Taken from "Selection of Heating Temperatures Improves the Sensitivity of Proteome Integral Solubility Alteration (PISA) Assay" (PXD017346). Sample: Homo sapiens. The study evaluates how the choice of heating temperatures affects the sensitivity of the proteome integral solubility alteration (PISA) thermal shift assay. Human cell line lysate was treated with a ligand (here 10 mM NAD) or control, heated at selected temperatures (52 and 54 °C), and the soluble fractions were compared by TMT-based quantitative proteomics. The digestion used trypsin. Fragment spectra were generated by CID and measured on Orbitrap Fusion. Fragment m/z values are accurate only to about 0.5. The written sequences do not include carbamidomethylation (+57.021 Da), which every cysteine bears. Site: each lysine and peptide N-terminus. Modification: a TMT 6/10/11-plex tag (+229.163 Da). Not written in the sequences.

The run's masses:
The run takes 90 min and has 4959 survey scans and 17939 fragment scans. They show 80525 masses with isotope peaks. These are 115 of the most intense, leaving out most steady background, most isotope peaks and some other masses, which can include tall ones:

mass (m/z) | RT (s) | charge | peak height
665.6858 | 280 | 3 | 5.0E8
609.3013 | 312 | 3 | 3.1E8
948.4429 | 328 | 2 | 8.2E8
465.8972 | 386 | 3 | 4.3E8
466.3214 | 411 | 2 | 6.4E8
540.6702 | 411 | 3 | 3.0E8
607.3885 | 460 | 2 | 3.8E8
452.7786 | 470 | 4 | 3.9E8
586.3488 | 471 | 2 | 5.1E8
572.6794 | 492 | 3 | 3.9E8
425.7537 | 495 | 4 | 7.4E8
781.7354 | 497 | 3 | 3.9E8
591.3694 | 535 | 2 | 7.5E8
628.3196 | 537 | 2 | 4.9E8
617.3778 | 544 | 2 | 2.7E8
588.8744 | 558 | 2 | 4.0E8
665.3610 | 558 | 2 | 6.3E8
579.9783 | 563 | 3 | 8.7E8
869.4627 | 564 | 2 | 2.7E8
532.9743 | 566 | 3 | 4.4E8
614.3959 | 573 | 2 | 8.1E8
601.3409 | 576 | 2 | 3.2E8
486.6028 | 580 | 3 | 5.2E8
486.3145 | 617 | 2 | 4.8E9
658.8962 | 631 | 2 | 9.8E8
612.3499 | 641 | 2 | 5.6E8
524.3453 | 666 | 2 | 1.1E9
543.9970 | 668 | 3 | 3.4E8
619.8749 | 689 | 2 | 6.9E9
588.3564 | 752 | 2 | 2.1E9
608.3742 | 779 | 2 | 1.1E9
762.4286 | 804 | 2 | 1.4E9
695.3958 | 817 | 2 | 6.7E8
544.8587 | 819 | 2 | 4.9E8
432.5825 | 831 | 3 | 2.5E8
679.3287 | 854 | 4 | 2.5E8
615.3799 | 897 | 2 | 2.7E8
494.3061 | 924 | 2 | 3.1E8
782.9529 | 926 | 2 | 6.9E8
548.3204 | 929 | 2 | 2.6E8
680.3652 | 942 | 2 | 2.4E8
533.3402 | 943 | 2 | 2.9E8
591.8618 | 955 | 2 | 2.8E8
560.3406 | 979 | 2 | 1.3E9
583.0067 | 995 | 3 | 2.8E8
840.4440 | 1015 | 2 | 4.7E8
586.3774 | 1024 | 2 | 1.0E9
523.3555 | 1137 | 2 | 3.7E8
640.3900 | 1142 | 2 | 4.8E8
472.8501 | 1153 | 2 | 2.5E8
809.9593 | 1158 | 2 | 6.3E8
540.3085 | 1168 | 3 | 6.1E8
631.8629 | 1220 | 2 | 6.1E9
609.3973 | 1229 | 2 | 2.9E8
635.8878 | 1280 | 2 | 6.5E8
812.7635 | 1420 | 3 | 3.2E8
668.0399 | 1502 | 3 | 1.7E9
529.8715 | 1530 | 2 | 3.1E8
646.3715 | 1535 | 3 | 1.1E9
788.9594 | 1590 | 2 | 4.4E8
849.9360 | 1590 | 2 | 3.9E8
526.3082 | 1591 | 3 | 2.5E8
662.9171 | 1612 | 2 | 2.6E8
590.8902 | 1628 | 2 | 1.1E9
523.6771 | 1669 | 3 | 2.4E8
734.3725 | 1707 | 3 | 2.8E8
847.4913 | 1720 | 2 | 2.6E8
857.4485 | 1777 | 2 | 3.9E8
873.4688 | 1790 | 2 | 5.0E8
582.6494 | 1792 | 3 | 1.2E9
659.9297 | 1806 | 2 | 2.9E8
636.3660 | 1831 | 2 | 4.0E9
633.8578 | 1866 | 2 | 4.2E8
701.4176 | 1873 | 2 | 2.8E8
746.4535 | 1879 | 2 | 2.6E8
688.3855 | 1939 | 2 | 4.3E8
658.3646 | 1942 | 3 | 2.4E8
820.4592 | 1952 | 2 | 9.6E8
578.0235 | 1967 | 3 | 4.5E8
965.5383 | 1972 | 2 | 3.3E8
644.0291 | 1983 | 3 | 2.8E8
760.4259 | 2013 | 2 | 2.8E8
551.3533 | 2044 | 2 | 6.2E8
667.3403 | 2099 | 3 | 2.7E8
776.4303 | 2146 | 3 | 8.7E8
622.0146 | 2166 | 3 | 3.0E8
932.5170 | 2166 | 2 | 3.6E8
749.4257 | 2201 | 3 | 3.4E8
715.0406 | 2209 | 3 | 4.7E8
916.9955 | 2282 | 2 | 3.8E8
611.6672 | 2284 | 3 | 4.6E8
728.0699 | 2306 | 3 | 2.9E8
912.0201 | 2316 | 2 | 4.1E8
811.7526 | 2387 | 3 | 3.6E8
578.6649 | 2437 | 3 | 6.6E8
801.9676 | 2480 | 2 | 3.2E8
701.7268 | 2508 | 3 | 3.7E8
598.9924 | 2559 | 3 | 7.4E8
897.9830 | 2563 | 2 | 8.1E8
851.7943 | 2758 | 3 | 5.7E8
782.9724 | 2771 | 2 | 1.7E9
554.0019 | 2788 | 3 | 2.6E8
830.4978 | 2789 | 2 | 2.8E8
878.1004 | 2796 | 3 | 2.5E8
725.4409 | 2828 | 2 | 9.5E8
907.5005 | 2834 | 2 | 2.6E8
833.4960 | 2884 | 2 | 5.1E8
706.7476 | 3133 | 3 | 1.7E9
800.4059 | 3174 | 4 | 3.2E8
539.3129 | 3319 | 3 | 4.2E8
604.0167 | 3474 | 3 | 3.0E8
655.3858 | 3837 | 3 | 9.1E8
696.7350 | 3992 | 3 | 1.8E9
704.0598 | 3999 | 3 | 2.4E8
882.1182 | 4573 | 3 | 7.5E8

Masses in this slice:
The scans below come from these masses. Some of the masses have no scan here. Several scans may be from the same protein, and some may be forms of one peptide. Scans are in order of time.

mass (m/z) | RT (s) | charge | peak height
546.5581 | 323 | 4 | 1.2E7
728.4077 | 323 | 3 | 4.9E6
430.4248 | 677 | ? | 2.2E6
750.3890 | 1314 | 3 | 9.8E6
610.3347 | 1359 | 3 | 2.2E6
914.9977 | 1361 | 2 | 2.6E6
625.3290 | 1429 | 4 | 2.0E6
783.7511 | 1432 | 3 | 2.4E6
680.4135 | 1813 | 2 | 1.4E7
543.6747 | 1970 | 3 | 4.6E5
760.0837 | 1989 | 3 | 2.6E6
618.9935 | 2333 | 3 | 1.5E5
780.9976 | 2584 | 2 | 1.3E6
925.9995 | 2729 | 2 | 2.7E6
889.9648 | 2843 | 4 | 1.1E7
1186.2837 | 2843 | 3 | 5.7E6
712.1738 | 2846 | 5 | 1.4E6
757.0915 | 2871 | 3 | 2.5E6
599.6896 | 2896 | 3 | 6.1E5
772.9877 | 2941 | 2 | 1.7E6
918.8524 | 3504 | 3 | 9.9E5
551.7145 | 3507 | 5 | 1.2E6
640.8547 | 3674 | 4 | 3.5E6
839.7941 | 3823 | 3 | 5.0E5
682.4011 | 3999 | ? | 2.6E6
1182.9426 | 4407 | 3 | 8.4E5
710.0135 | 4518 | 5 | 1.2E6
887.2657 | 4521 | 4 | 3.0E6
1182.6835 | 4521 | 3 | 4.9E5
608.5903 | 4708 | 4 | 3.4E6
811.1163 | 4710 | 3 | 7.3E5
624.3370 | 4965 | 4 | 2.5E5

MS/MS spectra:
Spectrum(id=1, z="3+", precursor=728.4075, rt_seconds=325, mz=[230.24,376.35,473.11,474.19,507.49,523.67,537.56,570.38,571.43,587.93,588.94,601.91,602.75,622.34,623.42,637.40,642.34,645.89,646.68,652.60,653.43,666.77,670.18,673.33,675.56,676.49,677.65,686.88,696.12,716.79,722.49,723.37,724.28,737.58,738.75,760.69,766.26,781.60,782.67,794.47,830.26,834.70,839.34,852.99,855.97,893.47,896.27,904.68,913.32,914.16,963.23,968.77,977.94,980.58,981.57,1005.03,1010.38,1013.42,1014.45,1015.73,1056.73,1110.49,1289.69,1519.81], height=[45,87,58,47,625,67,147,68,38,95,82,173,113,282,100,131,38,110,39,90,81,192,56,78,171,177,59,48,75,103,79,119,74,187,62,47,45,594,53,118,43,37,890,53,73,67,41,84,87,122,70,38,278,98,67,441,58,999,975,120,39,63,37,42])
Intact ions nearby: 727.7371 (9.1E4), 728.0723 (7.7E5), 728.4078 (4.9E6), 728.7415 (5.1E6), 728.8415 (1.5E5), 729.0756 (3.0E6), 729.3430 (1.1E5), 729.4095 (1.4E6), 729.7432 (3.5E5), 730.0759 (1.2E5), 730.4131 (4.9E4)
Marked peaks: {"b8++": 839.34, "y2": 507.49, "b7++": 781.60, "y3": 622.34, "b5++": 666.77, "y4": 737.58, "b4++": 601.91, "b3++": 537.56, "y3 M+1": 623.42, "y1": 376.35, "b9++": 904.68, "y7": 1110.49, "y4 M+1": 738.75, "b2++": 473.11, "b8-H2O++": 830.26}
Best hit: KKEEEDDDMK
Conf.: confident, 99%
Protein: Charged multivesicular body protein 4b (CHMP4B, Q9H444)

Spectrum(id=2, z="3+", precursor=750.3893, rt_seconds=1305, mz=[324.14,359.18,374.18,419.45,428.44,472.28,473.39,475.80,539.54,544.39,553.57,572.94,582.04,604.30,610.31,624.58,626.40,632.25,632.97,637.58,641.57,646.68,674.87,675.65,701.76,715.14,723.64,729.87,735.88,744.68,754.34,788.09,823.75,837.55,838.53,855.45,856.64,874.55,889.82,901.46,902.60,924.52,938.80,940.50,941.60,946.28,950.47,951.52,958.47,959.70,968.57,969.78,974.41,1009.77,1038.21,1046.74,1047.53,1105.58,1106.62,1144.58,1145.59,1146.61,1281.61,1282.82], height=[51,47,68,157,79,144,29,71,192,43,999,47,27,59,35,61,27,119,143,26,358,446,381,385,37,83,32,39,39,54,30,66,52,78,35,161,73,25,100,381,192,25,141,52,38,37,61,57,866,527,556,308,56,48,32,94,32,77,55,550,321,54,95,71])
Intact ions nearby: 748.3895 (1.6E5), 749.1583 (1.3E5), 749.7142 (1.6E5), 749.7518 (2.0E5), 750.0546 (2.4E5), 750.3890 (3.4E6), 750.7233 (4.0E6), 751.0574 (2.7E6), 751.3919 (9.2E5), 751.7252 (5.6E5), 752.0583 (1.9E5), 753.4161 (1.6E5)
Marked peaks: {"b8++": 553.57, "y10": 958.47, "b7": 968.57, "y11": 1144.58, "b9++": 646.68, "y9": 901.46, "b10++": 674.87, "y12++": 641.57, "y11 M+1": 1145.59, "y9 M+1": 902.60, "b6": 855.45, "b2": 472.28, "b15++": 938.80, "y12-H2O++": 632.25, "y17++": 889.82, "y12": 1281.61, "b6-H2O": 837.55, "b8": 1105.58, "b6 M+1": 856.64, "y4": 374.18, "b12++": 788.09, "b7-H2O": 950.47, "y6": 604.30, "b8 M+1": 1106.62, "b1": 359.18, "y11++": 572.94, "b18++": 1038.21, "b11++": 723.64, "b5": 754.34, "b2 M+1": 473.39, "b4": 626.40}
Best hit: ELPGQTLHWGPEATEAAGR
Conf.: confident, 99%
Protein: Protein scribble homolog (SCRIB, Q14160)

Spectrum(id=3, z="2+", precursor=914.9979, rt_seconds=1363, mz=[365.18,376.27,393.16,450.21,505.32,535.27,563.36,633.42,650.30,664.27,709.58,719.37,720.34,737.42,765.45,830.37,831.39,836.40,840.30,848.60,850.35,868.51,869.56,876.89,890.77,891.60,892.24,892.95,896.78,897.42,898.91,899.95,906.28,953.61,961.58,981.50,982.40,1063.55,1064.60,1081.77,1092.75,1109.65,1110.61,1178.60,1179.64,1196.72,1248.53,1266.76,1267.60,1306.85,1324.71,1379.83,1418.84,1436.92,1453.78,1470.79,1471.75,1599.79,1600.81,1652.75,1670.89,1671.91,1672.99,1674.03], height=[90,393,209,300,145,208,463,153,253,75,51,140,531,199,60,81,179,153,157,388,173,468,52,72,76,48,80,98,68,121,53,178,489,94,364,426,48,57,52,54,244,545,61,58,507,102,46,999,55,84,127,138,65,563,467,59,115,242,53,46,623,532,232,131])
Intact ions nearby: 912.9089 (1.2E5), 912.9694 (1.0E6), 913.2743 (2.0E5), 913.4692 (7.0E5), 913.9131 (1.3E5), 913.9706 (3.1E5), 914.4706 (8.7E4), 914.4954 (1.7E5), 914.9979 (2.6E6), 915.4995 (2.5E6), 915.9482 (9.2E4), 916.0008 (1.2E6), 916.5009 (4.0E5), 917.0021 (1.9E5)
Marked peaks: {"y9": 1266.76, "y11": 1436.92, "b8": 1109.65, "y4": 720.34, "y8": 1179.64, "parent-H2O++": 906.28, "b6": 868.51, "b11": 1453.78, "b3": 563.36, "b7": 981.50, "y1": 376.27, "y5": 848.60, "y6": 961.58, "b2": 450.21, "b4": 650.30, "y7": 1092.75, "b1": 393.16, "a3": 535.27, "b5": 737.42, "y5-NH3": 831.39, "y3": 633.42, "y2": 505.32, "b5-H2O": 719.37, "y10": 1379.83, "b10": 1324.71, "b9": 1196.72, "a1": 365.18, "y11-H2O": 1418.84, "b8 M+1": 1110.61, "b9-H2O": 1178.60, "y9 M+1": 1267.60, "b6 M+1": 869.56, "b7 M+1": 982.40, "y9-H2O": 1248.53}
Best hit: YGISSMIQSQEK
Conf.: confident, 99%
Protein: Aspartate--tRNA ligase, cytoplasmic (DARS1, P14868)

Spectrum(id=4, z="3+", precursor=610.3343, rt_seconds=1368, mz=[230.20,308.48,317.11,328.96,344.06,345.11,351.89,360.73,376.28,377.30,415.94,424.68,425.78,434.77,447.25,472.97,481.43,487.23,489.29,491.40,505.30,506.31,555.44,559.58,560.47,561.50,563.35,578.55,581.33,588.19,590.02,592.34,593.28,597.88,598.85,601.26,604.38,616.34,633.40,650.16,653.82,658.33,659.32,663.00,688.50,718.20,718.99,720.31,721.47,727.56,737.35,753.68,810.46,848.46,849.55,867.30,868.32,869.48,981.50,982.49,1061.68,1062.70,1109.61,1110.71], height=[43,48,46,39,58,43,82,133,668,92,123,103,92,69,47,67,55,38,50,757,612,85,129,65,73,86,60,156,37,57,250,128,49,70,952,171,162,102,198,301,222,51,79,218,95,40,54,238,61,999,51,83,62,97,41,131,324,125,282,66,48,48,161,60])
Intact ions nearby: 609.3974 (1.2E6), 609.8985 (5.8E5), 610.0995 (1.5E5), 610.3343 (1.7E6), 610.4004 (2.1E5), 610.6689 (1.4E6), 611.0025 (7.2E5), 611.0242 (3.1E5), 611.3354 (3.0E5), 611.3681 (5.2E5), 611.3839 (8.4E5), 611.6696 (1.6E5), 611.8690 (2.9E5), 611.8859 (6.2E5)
Same neutral mass as scan 3, at another charge and at about the same time. The peaks in common include scan 3's b6, b7, b8, y1, y2, y3, y4 and y5.
Marked peaks: {"b11++": 727.56, "b9++": 598.85, "b7++": 491.40, "y1": 376.28, "y2": 505.30, "b6": 868.32, "b4": 650.16, "b7": 981.50, "b9-H2O++ or y8++": 590.02, "y4": 720.31, "b10-H2O++": 653.82, "b10++": 663.00, "y3": 633.40, "parent-H2O+++": 604.38, "b8": 1109.61, "y4++": 360.73, "b8++": 555.44, "b6 M+1": 869.48, "y5++": 424.68, "y3-NH3": 616.34, "y5": 848.46, "y1 M+1": 377.30, "y2 M+1": 506.31, "b6++": 434.77, "b7 M+1": 982.49, "y4 M+1": 721.47, "b8 M+1": 1110.71, "b3": 563.35, "y6++": 481.43, "b5": 737.35, "y5 M+1": 849.55, "y2-H2O": 487.23, "y8-H2O++": 581.33}
Best hit: YGISSMIQSQEK
Conf.: confident, 99%
Protein: Aspartate--tRNA ligase, cytoplasmic (DARS1, P14868)

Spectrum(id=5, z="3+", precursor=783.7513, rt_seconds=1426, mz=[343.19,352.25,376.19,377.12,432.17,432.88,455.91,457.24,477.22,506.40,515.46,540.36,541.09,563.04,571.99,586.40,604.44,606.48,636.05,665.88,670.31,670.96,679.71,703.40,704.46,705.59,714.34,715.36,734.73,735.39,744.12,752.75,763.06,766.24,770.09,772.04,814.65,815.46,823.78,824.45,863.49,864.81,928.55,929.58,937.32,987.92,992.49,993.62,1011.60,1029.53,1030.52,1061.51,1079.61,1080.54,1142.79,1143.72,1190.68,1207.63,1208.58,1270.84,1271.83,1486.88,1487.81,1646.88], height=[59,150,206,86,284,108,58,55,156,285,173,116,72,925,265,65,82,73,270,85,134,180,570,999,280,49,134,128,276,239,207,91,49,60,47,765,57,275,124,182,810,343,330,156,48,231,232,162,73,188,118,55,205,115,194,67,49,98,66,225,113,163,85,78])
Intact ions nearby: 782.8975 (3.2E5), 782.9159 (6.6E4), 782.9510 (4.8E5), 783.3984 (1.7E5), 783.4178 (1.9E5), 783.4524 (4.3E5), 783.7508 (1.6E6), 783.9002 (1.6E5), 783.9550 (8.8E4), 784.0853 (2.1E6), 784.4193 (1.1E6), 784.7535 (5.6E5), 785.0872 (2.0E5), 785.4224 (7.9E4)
Marked peaks: {"y4": 703.40, "b9-H2O++": 563.04, "y5": 863.49, "b11++": 679.71, "b7": 928.55, "b8-H2O++": 506.40, "y5++": 432.17, "y4 M+1": 704.46, "b6": 815.46, "b10++": 636.05, "b9++": 571.99, "y6": 992.49, "b16++": 987.92, "b10": 1270.84, "b12++": 744.12, "y1": 376.19, "y7": 1079.61, "b9": 1142.79, "b8": 1029.53, "b8++": 515.46, "b12": 1486.88, "y6 M+1": 993.62, "y2": 477.22, "b7 M+1": 929.58, "y4++": 352.25, "b11-H2O++": 670.31, "b5": 714.34, "b13++": 823.78, "b8 M+1": 1030.52, "y7++": 540.36, "y7 M+1": 1080.54, "b10 M+1": 1271.83, "y8": 1207.63, "b12 M+1": 1487.81, "y8++": 604.44, "b13": 1646.88, "b8-H2O": 1011.60, "y3": 606.48, "b9 M+1": 1143.72, "y8 M+1": 1208.58, "b3": 586.40, "y7-H2O": 1061.51, "b2": 457.24, "y8-NH3": 1190.68, "b15++": 937.32}
Best hit: NIEGATLTLQSECPETK
Conf.: confident, 99%
Protein: Metal regulatory transcription factor 1 (MTF1, Q14872)

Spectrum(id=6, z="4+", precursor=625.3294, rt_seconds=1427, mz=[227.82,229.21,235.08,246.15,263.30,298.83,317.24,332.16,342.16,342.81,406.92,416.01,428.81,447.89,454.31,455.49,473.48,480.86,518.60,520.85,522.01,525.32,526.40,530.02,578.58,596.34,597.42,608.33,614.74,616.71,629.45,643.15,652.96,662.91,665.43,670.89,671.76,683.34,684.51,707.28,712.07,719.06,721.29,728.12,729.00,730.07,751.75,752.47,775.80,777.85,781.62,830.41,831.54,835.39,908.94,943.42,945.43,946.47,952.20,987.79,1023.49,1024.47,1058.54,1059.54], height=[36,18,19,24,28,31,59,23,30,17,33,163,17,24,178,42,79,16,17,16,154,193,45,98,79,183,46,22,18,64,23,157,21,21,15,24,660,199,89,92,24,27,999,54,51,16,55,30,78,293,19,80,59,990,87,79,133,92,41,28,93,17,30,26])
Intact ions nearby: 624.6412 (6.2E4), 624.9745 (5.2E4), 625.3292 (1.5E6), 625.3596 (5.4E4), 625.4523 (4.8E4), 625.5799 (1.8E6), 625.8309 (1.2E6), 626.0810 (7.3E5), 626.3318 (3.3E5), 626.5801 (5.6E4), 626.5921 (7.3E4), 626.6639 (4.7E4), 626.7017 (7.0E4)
Marked peaks: {"b12++": 721.29, "b14++": 835.39, "b11++": 671.76, "y7": 683.34, "y5": 525.32, "y6": 596.34, "y4": 454.31, "y8++": 416.01, "b10++": 643.15, "b8++": 522.01, "y9": 945.43, "y10++": 530.02, "b18++": 1023.49, "y9 M+1": 946.47, "y7 M+1": 684.51, "b15++": 908.94, "y8": 830.41, "y3": 317.24, "y6 M+1": 597.42, "y5 M+1": 526.40, "y4 M+1": 455.49, "b16++": 952.20, "y4++": 227.82, "y6++": 298.83, "y10": 1058.54, "y7++": 342.16, "y5++": 263.30, "y2": 246.15}
Best hit: QSRPGTADLEGVIDFSAAHAAR
Conf.: confident, 99%
Protein: Nucleic acid dioxygenase ALKBH1 (ALKBH1, Q13686)

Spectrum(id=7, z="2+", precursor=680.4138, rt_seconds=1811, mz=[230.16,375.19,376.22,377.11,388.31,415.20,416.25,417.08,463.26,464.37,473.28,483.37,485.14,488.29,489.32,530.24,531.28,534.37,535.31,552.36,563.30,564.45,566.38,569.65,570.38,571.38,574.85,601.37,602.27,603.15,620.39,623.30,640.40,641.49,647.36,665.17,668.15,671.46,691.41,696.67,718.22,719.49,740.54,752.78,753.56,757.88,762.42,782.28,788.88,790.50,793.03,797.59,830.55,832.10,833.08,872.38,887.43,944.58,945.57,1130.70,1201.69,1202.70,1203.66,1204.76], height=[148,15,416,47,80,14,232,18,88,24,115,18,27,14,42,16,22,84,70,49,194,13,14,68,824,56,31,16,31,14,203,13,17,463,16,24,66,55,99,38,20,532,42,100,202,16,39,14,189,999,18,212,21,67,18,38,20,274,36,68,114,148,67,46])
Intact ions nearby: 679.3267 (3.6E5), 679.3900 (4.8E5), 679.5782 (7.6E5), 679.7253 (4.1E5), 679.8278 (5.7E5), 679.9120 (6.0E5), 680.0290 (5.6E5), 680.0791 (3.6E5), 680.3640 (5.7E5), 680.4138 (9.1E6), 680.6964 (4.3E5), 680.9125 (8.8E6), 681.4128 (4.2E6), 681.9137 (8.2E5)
Marked peaks: {"b5": 790.50, "y3": 570.38, "b4": 719.49, "y4": 641.49, "y1": 376.22, "y7": 944.58, "b1": 416.25, "y6": 797.59, "b3": 620.39, "b2": 563.30, "y2": 473.28, "a4": 691.41, "a1": 388.31, "y3 M+1": 571.38, "parent-H2O++": 671.46, "y3-H2O": 552.36, "y1 M+1": 377.11, "y5": 740.54, "a5": 762.42, "y7 M+1": 945.57, "b3-H2O": 602.27, "b6": 887.43, "b1 M+1": 417.08, "b3-H2O M+1": 603.15, "b2 M+1": 564.45}
Best hit: WFGVAPPK
Conf.: confident, 99%
Protein: SURP and G-patch domain-containing protein 1 (SUGP1, Q8IWZ8)

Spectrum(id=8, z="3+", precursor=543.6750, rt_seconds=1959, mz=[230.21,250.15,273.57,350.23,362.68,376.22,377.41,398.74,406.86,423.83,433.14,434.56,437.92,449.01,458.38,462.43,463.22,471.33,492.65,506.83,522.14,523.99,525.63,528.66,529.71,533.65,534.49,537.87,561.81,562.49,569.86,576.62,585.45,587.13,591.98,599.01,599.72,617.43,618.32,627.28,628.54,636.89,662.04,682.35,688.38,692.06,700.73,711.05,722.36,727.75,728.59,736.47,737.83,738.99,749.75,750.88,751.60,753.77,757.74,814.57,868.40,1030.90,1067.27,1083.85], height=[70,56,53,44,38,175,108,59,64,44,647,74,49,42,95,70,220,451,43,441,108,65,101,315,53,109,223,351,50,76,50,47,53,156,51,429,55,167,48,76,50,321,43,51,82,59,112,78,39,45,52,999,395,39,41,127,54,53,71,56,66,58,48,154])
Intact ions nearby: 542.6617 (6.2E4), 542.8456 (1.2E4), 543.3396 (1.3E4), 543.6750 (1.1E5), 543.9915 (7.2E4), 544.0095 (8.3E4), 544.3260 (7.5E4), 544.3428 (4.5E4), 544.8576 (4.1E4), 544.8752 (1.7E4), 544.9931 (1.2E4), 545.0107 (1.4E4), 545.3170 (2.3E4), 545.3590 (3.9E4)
Marked peaks: {"y2": 433.14, "a2 or b6++": 471.33, "b7++": 506.83, "b9++": 599.01, "parent-H2O+++": 537.87, "y1": 376.22, "y4": 617.43, "b8-H2O++ or b8-NH3++": 533.65, "y5": 688.38, "b10++": 627.28, "b5++": 406.86, "b4-NH3": 682.35, "y4 M+1": 618.32}
Best hit: LRAELEAALGK
Conf.: confident, 99%
Protein: Vacuolar ATPase assembly protein VMA12 (VMA12, Q8N511)

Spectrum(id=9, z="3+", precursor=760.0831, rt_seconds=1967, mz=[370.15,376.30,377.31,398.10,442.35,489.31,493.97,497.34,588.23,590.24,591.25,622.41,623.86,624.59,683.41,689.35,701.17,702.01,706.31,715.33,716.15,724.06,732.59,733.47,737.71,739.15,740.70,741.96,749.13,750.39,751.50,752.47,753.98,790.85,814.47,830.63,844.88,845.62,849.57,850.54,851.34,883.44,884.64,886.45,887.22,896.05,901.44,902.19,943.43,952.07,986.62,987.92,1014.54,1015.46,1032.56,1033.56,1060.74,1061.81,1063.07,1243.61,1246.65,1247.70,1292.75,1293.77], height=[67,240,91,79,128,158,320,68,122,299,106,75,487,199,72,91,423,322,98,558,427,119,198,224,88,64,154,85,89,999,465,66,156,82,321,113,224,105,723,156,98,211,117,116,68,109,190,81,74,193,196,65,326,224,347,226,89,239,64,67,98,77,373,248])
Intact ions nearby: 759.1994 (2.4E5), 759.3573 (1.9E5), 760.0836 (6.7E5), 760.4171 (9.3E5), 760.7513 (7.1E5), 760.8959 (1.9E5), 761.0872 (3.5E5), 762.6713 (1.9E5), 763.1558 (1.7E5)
Marked peaks: {"y4": 750.39, "y5": 849.57, "b10++": 715.33, "y8++": 623.86, "y4 M+1": 751.50, "b4": 701.17, "b9": 1292.75, "b7": 1032.56, "b5": 814.47, "y6++": 493.97, "y3": 590.24, "b9 M+1": 1293.77, "y1": 376.30, "b7 M+1": 1033.56, "b12++": 844.88, "b6-H2O": 883.44, "y6": 986.62, "b6": 901.44, "y2": 489.31, "y5 M+1": 850.54, "b3": 588.23, "y10-H2O++": 724.06, "b6-H2O M+1": 884.64, "b13-H2O++": 886.45, "y3 M+1": 591.25, "y8": 1246.65, "y9++": 689.35, "y8 M+1": 1247.70, "b4-H2O": 683.41}
Best hit: EQTLISMPYHVCTLK
Conf.: confident, 99%
Protein: Translocation protein SEC63 homolog (SEC63, Q9UGP8)

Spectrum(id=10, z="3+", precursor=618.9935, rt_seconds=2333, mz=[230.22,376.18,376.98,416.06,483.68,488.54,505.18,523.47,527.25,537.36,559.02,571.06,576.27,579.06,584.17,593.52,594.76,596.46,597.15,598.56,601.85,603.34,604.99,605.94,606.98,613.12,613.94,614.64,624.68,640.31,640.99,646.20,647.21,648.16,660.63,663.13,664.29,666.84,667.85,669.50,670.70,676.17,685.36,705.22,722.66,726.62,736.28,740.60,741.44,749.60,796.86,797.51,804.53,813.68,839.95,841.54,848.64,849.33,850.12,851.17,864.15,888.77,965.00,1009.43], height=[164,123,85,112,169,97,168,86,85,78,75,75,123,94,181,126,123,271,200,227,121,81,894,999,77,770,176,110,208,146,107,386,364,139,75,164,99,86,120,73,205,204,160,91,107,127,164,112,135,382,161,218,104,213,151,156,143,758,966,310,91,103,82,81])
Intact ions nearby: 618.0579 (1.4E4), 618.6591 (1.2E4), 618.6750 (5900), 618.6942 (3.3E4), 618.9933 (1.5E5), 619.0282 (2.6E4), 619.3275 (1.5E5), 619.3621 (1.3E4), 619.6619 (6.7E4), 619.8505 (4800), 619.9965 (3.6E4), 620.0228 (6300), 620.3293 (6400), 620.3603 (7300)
Marked peaks: {"b3": 605.94, "b5": 850.12, "parent-H2O+++": 613.12, "b5 M+1": 851.17, "y10++ or b10++": 676.17, "y2 or b2": 505.18, "y4": 663.13, "y1": 376.18, "b10-H2O++ or y10-H2O++": 666.84, "b3 M+1": 606.98}
Best hit: FQTEDDARTGEK
Conf.: probable, 90%
Protein: Protein scribble homolog (SCRIB, Q14160)

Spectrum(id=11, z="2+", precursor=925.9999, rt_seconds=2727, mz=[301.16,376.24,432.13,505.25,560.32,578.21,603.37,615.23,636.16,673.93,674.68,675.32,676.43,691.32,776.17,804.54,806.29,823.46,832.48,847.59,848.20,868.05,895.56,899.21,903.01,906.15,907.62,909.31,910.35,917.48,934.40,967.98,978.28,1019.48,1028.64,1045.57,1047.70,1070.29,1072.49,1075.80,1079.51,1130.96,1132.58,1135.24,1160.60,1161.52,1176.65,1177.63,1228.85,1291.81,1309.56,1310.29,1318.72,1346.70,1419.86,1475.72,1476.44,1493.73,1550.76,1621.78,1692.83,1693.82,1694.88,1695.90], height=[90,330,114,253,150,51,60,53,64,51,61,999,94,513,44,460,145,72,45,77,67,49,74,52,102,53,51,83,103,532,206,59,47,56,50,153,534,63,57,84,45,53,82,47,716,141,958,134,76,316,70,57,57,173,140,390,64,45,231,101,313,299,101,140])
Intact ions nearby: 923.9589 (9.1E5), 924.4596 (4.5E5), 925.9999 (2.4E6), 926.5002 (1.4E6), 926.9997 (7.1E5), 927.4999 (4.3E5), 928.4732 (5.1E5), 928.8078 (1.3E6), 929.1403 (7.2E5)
Marked peaks: {"b4": 675.32, "y7": 1176.65, "b8": 1160.60, "y3": 691.32, "y4": 804.54, "b10": 1475.72, "y1": 376.24, "y8": 1291.81, "y2": 505.25, "y10": 1550.76, "b6": 934.40, "b9": 1346.70, "y6": 1045.57, "b3": 560.32, "b5": 806.29, "b8 M+1": 1161.52, "y9": 1419.86, "y7 M+1": 1177.63, "b2": 432.13, "b4 M+1": 676.43, "b1": 301.16, "a8": 1132.58, "a9": 1318.72, "a7": 1019.48, "y6-NH3": 1028.64, "y10++": 776.17}
Best hit: AMQDMQLLWEK
Conf.: confident, 99%
Protein: SURP and G-patch domain-containing protein 1 (SUGP1, Q8IWZ8)

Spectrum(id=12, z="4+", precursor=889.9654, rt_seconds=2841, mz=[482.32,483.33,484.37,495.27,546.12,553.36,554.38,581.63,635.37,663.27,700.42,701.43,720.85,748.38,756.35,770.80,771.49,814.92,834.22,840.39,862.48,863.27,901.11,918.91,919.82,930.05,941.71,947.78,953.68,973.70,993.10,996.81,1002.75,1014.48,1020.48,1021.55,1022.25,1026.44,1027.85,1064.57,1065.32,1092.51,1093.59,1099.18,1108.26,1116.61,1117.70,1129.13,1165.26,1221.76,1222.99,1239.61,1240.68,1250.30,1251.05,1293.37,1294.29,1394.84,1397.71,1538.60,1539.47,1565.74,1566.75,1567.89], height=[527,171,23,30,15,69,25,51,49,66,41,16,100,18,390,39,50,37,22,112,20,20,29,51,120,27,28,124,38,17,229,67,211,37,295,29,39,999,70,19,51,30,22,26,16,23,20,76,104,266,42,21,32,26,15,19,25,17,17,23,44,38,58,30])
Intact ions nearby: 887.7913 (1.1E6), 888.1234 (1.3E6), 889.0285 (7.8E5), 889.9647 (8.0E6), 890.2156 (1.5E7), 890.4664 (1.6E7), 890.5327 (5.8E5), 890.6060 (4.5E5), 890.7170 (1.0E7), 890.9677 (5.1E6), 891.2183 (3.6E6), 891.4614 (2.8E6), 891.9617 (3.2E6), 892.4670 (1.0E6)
Marked peaks: {"y4": 482.32, "b13++": 756.35, "y4 M+1": 483.33, "b15++ or y8-H2O": 840.39, "b12++": 720.85, "y5": 553.36, "b17++": 918.91, "y7": 771.49, "y6": 700.42, "b8++": 495.27, "y5 M+1": 554.38, "y12": 1116.61, "y12 M+1": 1117.70, "y6 M+1": 701.43}
Best hit: GPSPRPPATAYDAPASAFGSSLLGSGGSAFAPPLR
Conf.: confident, 99%
Protein: RelA-associated inhibitor (PPP1R13L, Q8WUF5)

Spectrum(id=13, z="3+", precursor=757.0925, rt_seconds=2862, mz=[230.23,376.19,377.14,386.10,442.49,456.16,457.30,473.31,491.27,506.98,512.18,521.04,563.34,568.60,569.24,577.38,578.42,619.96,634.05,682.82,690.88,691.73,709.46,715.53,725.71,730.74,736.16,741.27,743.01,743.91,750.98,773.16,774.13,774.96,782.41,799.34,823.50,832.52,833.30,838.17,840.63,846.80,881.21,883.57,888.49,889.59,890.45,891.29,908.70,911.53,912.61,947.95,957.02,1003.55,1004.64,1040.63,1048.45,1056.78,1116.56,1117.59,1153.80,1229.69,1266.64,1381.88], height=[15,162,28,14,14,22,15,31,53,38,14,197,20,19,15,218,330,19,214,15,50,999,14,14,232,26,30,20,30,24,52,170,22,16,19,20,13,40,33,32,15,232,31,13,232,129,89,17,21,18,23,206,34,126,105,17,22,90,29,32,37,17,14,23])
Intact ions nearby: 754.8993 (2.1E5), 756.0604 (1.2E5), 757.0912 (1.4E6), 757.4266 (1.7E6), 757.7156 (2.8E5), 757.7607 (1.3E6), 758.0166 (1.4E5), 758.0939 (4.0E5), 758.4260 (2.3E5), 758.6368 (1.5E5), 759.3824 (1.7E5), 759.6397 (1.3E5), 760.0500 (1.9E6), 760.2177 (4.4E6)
Marked peaks: {"b10++": 691.73, "y3": 578.42, "b12++": 846.80, "y4": 725.71, "y5": 888.49, "b8++": 577.38, "b9++": 634.05, "b14++": 947.95, "b7++": 521.04, "b11++": 773.16, "y1": 376.19, "y5 M+1": 889.59, "y6": 1003.55, "y2": 491.27, "b8": 1153.80, "b13-H2O++": 881.21, "y2-H2O": 473.31, "y7": 1116.56, "y1 M+1": 377.14, "b10": 1381.88, "y8": 1229.69, "b7": 1040.63}
Best hit: RLQVGQELIDYFSDK
Conf.: confident, 99%
Protein: CLIP-associating protein 1 (CLASP1, Q7Z460)

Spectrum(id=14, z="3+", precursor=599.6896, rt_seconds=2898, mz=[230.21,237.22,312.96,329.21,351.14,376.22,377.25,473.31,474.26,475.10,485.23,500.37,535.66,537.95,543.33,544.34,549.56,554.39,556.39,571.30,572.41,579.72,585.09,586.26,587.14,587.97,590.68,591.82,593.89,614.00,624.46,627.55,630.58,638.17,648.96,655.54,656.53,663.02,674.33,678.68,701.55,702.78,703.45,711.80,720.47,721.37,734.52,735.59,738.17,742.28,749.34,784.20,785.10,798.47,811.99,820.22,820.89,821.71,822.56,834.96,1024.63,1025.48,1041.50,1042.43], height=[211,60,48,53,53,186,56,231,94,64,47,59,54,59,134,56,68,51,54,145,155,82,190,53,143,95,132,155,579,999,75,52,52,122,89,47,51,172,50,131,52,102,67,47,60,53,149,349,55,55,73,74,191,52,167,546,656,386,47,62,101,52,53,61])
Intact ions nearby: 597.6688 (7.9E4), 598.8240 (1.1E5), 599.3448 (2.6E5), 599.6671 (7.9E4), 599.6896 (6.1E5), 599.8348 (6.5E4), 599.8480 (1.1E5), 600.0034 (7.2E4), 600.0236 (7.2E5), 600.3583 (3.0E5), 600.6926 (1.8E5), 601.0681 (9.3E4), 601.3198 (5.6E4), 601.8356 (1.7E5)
Marked peaks: none made
Best hit: no reliable match

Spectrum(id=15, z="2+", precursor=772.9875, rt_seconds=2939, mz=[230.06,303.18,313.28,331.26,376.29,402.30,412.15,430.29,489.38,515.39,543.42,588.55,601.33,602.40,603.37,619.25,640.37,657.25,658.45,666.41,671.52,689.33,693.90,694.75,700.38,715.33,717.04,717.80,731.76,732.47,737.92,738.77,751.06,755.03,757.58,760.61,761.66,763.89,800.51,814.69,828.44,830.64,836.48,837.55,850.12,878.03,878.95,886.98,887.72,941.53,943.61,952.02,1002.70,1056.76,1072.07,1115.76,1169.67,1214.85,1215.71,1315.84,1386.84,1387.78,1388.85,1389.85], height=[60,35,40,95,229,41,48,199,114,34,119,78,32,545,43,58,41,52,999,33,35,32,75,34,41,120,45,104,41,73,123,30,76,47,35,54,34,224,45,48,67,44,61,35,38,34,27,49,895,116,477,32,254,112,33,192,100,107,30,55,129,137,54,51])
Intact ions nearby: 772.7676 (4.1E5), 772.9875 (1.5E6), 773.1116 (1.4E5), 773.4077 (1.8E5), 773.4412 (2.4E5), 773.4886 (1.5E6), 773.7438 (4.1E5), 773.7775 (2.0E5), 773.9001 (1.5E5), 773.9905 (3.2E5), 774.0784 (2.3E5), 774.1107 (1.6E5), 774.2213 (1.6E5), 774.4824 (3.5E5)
Marked peaks: {"b4": 658.45, "y6": 887.72, "y3": 602.40, "b7": 943.61, "y7": 1002.70, "y1": 376.29, "parent-H2O++": 763.89, "b2": 430.29, "y8": 1115.76, "b5": 715.33, "b3": 543.42, "y2": 489.38, "b8": 1056.76, "y9": 1214.85, "b9": 1169.67, "b1": 331.26, "b6": 828.44, "y5": 830.64, "y3 M+1": 603.37, "a2": 402.30, "b4-H2O": 640.37, "a1": 303.18, "a3": 515.39, "y9 M+1": 1215.71}
Best hit: TVIDGLDLLK
Conf.: confident, 99%
Protein: Nonsense-mediated mRNA decay factor SMG5 (SMG5, Q9UPR3)

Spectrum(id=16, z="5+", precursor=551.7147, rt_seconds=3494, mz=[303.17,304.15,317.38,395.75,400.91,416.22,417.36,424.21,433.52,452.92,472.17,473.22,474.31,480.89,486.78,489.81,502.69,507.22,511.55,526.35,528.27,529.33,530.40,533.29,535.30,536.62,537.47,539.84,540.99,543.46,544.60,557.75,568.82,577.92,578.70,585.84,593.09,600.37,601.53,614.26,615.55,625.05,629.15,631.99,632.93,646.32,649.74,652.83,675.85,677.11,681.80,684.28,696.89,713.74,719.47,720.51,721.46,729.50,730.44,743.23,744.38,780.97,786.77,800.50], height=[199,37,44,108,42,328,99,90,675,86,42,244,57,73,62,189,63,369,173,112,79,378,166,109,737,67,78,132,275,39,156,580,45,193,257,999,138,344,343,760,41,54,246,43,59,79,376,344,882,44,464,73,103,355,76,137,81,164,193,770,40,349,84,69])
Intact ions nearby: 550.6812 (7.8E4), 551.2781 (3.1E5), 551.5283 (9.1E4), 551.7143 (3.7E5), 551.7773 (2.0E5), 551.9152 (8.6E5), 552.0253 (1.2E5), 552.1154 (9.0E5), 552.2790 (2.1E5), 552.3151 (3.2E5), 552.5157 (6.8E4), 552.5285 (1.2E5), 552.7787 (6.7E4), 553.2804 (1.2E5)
Marked peaks: {"y4": 529.33, "y5": 600.37, "y3": 416.22, "y2": 303.17, "y4 M+1": 530.40, "y13++": 729.50, "b9++": 593.09, "y13-H2O++": 720.51, "y3 M+1": 417.36, "y7": 800.50, "b8++": 543.46}
Best hit: IGLIHGHQVIPWGDMASLALLQR
Conf.: probable, 90%
Protein: Vacuolar protein sorting-associated protein 29 (VPS29, Q9UBQ0)

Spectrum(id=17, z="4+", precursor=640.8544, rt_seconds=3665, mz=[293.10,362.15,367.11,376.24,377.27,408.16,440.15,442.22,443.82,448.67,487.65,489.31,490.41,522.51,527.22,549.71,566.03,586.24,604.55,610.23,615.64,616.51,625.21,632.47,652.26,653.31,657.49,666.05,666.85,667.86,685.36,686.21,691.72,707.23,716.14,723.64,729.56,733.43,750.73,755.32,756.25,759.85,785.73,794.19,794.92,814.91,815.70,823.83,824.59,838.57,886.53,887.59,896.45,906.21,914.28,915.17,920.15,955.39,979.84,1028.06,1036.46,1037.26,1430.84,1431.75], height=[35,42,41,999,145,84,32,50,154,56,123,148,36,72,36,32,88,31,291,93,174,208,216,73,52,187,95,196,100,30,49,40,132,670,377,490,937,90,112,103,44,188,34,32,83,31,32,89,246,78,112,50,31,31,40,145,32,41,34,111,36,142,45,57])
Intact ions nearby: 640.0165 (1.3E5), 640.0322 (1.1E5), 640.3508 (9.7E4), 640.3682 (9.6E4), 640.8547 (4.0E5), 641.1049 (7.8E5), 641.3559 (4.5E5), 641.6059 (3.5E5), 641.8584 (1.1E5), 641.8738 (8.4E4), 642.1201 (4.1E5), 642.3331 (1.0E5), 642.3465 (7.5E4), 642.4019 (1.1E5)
Marked peaks: {"y1": 376.24, "b11-H2O++": 707.23, "b5": 723.64, "b11++": 716.14, "y3": 604.55, "y9++": 666.05, "b12++": 759.85, "b9++ or y8++": 615.64, "b6++": 443.82, "y2": 489.31, "y1 M+1": 377.27, "b6": 886.53, "b10-H2O++ or y9-NH3++": 657.49, "y4": 733.43, "b13-H2O++": 823.83, "y7++": 566.03, "y5++": 448.67, "b2": 442.22, "b6 M+1": 887.59, "b11": 1430.84, "y4++": 367.11, "y2 M+1": 490.41, "b16++": 1036.46, "y5": 896.45}
Best hit: VLPLAYSQETVSFYEDLK
Conf.: confident, 99%
Protein: Multiple inositol polyphosphate phosphatase 1 (MINPP1, Q9UNW1)

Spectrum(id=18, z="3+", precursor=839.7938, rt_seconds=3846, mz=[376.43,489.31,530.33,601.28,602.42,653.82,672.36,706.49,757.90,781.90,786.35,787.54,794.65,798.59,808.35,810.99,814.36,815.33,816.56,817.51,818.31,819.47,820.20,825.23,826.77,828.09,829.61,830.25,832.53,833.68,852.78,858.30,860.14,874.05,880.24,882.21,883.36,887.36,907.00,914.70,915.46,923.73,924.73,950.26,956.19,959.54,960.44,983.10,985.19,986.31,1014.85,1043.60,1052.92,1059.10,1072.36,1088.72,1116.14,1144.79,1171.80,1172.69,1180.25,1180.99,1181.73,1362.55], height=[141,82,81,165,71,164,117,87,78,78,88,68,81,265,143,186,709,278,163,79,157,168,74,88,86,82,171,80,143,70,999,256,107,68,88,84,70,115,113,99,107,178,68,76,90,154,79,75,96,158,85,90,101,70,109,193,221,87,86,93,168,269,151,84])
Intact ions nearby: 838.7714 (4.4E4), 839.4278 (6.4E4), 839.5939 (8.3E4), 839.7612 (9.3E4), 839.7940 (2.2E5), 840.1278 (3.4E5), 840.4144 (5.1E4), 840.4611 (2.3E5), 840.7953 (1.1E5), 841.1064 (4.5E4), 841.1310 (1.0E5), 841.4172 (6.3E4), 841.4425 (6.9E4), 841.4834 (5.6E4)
Marked peaks: {"b13++": 852.78, "y5": 814.36, "y5 M+1": 815.33, "b5": 819.47, "b9++": 653.82, "y1": 376.43, "y16++": 1052.92, "b4": 706.49, "b16++": 1014.85, "y2": 489.31}
Best hit: LAYELYTEALGIDPNNIK plus a sodium ion in place of a proton (+21.982 Da), site not determined
Conf.: possible, 40%
Protein: DnaJ homolog subfamily C member 7 (DNAJC7, Q99615), if the peptide is right

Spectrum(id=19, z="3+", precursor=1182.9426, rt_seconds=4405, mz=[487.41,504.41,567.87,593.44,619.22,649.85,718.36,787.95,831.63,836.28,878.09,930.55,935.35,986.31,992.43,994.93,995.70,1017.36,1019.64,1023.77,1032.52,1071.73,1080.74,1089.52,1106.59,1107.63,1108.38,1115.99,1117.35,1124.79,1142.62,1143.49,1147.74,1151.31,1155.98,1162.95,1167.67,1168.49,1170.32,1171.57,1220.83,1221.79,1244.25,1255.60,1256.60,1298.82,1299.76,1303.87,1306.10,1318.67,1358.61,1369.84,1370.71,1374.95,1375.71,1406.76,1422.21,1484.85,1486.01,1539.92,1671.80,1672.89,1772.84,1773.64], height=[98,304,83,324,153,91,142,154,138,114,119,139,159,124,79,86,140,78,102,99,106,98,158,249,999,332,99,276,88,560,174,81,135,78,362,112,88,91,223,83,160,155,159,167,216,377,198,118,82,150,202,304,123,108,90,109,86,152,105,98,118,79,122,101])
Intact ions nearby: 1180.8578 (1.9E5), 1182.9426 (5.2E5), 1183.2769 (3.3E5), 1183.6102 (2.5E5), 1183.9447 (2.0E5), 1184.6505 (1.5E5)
Marked peaks: {"b7": 1106.59, "b19++": 1124.79, "y9": 1298.82, "b7 M+1": 1107.63, "y8++": 593.44, "y2": 504.41, "y10": 1369.84, "b10-NH3 or b23++": 1358.61, "y9 M+1": 1299.76, "y21++ or b21-H2O++": 1220.83, "b5": 935.35, "b9": 1318.67, "y4": 718.36, "b15++": 930.55, "y5": 831.63, "y10 M+1": 1370.71, "b14": 1772.84, "b14-H2O++": 878.09, "b13": 1671.80, "b17++": 1032.52, "y12": 1539.92, "y8-H2O": 1167.67, "y23++": 1306.10, "b6": 992.43, "b13 M+1": 1672.89}
Best hit: NWEEFGNPDGPQATSFGIALPAWIVDQK at M+1
Conf.: confident, 99%
Protein: Translocation protein SEC63 homolog (SEC63, Q9UGP8)

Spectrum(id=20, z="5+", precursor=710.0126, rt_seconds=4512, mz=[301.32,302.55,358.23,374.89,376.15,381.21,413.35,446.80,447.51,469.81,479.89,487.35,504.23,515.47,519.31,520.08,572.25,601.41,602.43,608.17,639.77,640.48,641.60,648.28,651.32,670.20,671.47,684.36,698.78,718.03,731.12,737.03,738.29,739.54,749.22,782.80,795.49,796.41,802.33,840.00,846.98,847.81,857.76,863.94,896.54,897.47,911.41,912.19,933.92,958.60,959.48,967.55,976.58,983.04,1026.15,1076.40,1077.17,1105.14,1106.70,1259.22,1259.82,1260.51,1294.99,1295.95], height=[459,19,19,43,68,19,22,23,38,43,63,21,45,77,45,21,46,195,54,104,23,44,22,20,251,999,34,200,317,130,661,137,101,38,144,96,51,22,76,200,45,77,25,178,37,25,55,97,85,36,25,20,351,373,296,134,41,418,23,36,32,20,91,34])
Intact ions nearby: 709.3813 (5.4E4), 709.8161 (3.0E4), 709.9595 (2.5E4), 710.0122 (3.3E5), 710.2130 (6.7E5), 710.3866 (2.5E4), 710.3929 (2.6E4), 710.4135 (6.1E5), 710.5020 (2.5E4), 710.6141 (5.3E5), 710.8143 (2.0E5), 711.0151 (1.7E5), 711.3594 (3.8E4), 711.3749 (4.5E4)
Marked peaks: {"y10++": 670.20, "y3++": 301.32, "y16-H2O++": 983.04, "y11++": 698.78, "y3": 601.41, "y12++": 749.22, "b18++": 1076.40, "b13++": 782.80, "b23++": 1294.99, "y7++": 515.47, "y1": 376.15, "y6++": 479.89, "y3 M+1": 602.43, "y2": 504.23, "b14++": 846.98, "y4++": 374.89, "b22++": 1259.22, "y6": 958.60, "y6 M+1": 959.48, "y2-NH3": 487.35, "y1-H2O": 358.23}
Best hit: SGGPVVVLVQLEREEEVTGPVIAPLFPQK
Conf.: confident, 99%
Protein: U5 small nuclear ribonucleoprotein 200 kDa helicase (SNRNP200, O75643)

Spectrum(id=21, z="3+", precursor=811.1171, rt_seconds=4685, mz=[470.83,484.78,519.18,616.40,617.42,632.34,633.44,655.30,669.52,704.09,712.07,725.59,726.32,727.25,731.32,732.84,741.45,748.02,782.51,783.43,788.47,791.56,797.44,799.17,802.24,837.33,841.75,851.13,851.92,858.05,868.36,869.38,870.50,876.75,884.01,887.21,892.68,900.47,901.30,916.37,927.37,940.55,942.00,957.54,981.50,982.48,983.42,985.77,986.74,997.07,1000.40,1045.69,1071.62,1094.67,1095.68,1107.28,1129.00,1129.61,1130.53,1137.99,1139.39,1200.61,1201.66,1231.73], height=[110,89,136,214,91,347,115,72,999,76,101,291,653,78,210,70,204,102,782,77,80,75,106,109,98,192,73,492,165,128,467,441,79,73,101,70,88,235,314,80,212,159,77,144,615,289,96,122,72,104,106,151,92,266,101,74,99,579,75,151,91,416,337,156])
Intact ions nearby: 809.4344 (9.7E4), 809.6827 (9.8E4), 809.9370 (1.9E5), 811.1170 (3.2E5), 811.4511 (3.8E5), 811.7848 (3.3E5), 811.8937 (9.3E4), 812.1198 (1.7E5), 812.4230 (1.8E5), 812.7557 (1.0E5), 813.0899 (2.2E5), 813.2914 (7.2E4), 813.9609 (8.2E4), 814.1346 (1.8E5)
Marked peaks: {"b10++": 669.52, "b11++": 726.32, "y8": 981.50, "b18++": 1129.61, "b13++": 851.13, "y7": 868.36, "b9": 1200.61, "y5": 632.34, "b9 M+1": 1201.66, "y8 M+1": 982.48, "y9": 1094.67, "b14++": 900.47, "y10++": 616.40, "y6": 731.32, "b5": 741.45, "b7": 940.55, "y10": 1231.73, "b15++": 957.54, "y4": 519.18, "y5 M+1": 633.44, "y9 M+1": 1095.68, "b8 or b17++": 1071.62}
Best hit: LEVGIQAMEHLIHVLQTDR
Conf.: confident, 99%
Protein: General vesicular transport factor p115 (USO1, O60763)

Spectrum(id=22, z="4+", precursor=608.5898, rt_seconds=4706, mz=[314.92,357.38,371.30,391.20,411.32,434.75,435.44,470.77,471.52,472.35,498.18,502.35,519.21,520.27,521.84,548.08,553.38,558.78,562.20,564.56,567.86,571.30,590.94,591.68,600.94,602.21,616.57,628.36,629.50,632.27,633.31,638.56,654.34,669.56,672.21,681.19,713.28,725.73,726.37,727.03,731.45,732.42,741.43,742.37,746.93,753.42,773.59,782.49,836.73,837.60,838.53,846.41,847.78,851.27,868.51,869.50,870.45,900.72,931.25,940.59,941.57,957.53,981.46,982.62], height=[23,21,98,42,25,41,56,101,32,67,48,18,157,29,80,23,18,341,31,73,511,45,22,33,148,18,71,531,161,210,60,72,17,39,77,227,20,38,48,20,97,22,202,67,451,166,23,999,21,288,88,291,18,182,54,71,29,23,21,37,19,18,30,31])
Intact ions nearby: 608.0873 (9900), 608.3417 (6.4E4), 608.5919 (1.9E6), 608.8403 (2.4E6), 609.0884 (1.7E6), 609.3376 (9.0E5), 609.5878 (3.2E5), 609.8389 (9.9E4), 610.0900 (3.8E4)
The same neutral mass as scan 21, at another charge and at about the same time. Recurring here: that scan's b5, b7, b13++, y4, y5, y6, y7 and y8.
Marked peaks: {"b12++": 782.49, "b4": 628.36, "b13+++": 567.86, "y14++": 846.41, "y11++ or b16+++": 681.19, "y5": 632.27, "b5": 741.43, "b13++": 851.27, "b18+++": 753.42, "b4 M+1": 629.50, "y4": 519.21, "b9++ or b14+++": 600.94, "b7++": 470.77, "b5++": 371.30, "y6": 731.45, "y13+++": 521.84, "b6": 869.50, "b2": 472.35, "b5 M+1": 742.37, "y5 M+1": 633.31, "y7": 868.51, "b3": 571.30, "y3": 391.20, "b7": 940.59, "y8": 981.46, "y4 M+1": 520.27, "b6 M+1": 870.45, "y6 M+1": 732.42, "b7 M+1": 941.57}
Best hit: LEVGIQAMEHLIHVLQTDR
Conf.: confident, 99%
Protein: General vesicular transport factor p115 (USO1, O60763)

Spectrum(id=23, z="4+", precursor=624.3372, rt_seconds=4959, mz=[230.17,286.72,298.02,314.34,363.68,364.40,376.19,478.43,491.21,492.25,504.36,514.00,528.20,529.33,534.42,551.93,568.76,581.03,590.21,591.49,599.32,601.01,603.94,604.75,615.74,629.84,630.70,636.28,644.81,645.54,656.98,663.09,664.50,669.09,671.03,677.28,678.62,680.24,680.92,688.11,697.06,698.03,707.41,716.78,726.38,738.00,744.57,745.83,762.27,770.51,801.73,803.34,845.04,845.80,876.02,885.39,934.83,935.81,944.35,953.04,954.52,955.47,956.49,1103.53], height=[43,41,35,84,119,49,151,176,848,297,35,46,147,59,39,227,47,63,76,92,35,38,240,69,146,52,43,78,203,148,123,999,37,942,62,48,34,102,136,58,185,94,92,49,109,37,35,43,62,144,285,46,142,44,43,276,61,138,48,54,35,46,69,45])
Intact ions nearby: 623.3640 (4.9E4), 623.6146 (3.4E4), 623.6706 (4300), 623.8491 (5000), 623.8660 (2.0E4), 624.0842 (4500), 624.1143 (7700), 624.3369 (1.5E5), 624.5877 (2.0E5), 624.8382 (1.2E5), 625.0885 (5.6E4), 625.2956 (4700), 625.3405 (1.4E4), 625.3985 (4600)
Marked peaks: {"y2": 491.21, "y2 M+1": 492.25, "b12++": 801.73, "y13++": 885.39, "y9++": 603.94, "b8++": 551.93, "b9++": 644.81, "y10++": 697.06, "b7++": 478.43, "y1": 376.19, "b3": 528.20, "y11++": 770.51, "b13++": 845.04, "b5++": 363.68, "b5": 726.38, "b10++": 680.24, "b4++": 314.34, "y3": 590.21, "b3 M+1": 529.33, "b15++": 953.04, "y4": 677.28, "b7": 955.47}
Best hit: LNAVVNDFWAEISESVDK
Conf.: confident, 99%
Protein: 26S proteasome non-ATPase regulatory subunit 1 (PSMD1, Q99460)

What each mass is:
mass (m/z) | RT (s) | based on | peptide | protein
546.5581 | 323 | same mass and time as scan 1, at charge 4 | KKEEEDDDMK | CHMP4B
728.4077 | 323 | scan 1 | KKEEEDDDMK | CHMP4B
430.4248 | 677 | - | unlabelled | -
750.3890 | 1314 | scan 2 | ELPGQTLHWGPEATEAAGR | SCRIB
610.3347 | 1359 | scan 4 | YGISSMIQSQEK | DARS1
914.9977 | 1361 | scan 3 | YGISSMIQSQEK | DARS1
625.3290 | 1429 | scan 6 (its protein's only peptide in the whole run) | QSRPGTADLEGVIDFSAAHAAR | ALKBH1 (rests on one peptide)
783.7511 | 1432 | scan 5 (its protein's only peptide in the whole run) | NIEGATLTLQSECPETK | MTF1 (rests on one peptide)
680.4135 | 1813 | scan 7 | WFGVAPPK | SUGP1
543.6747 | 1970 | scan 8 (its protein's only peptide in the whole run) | LRAELEAALGK | VMA12 (rests on one peptide)
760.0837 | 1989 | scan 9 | EQTLISMPYHVCTLK | SEC63
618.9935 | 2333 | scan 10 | FQTEDDARTGEK | SCRIB
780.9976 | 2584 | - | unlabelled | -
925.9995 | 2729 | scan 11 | AMQDMQLLWEK | SUGP1
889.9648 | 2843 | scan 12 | GPSPRPPATAYDAPASAFGSSLLGSGGSAFAPPLR | PPP1R13L
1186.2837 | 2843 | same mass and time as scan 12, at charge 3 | GPSPRPPATAYDAPASAFGSSLLGSGGSAFAPPLR | PPP1R13L
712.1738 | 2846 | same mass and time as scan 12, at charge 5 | GPSPRPPATAYDAPASAFGSSLLGSGGSAFAPPLR | PPP1R13L
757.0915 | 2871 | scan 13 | RLQVGQELIDYFSDK | CLASP1
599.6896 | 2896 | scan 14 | unlabelled | -
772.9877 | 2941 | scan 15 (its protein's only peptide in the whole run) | TVIDGLDLLK | SMG5 (rests on one peptide)
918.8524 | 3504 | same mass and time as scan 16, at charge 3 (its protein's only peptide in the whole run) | IGLIHGHQVIPWGDMASLALLQR | VPS29 (rests on one peptide)
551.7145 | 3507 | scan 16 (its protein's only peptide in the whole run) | IGLIHGHQVIPWGDMASLALLQR | VPS29 (rests on one peptide)
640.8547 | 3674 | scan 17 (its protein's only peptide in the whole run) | VLPLAYSQETVSFYEDLK | MINPP1 (rests on one peptide)
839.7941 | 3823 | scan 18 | LAYELYTEALGIDPNNIK with a sodium ion in place of a proton (+21.982 Da) (unlocalised) (only a guess) | DNAJC7, if the peptide is right
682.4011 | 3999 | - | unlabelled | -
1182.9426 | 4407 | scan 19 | NWEEFGNPDGPQATSFGIALPAWIVDQK at M+1 | SEC63
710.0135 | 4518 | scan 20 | SGGPVVVLVQLEREEEVTGPVIAPLFPQK | SNRNP200
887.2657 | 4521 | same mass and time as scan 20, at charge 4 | SGGPVVVLVQLEREEEVTGPVIAPLFPQK | SNRNP200
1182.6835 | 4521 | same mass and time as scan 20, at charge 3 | SGGPVVVLVQLEREEEVTGPVIAPLFPQK | SNRNP200
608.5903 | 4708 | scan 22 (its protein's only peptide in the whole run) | LEVGIQAMEHLIHVLQTDR | USO1 (rests on one peptide)
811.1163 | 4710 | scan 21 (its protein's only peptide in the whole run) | LEVGIQAMEHLIHVLQTDR | USO1 (rests on one peptide)
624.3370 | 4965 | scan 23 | LNAVVNDFWAEISESVDK | PSMD1

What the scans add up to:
- Scans 2 and 10: 2 peptides of Protein scribble homolog (SCRIB, Q14160). These scans cover residues 398-409 and 1241-1259 of its 1655 residues.
- Scans 7 and 11: 2 peptides of SURP and G-patch domain-containing protein 1 (SUGP1, Q8IWZ8). These scans cover residues 17-24 and 464-474 of its 645 residues.
- Scans 9 and 19: 2 peptides of Translocation protein SEC63 homolog (SEC63, Q9UGP8). These scans cover residues 160-187 and 660-674 of its 760 residues.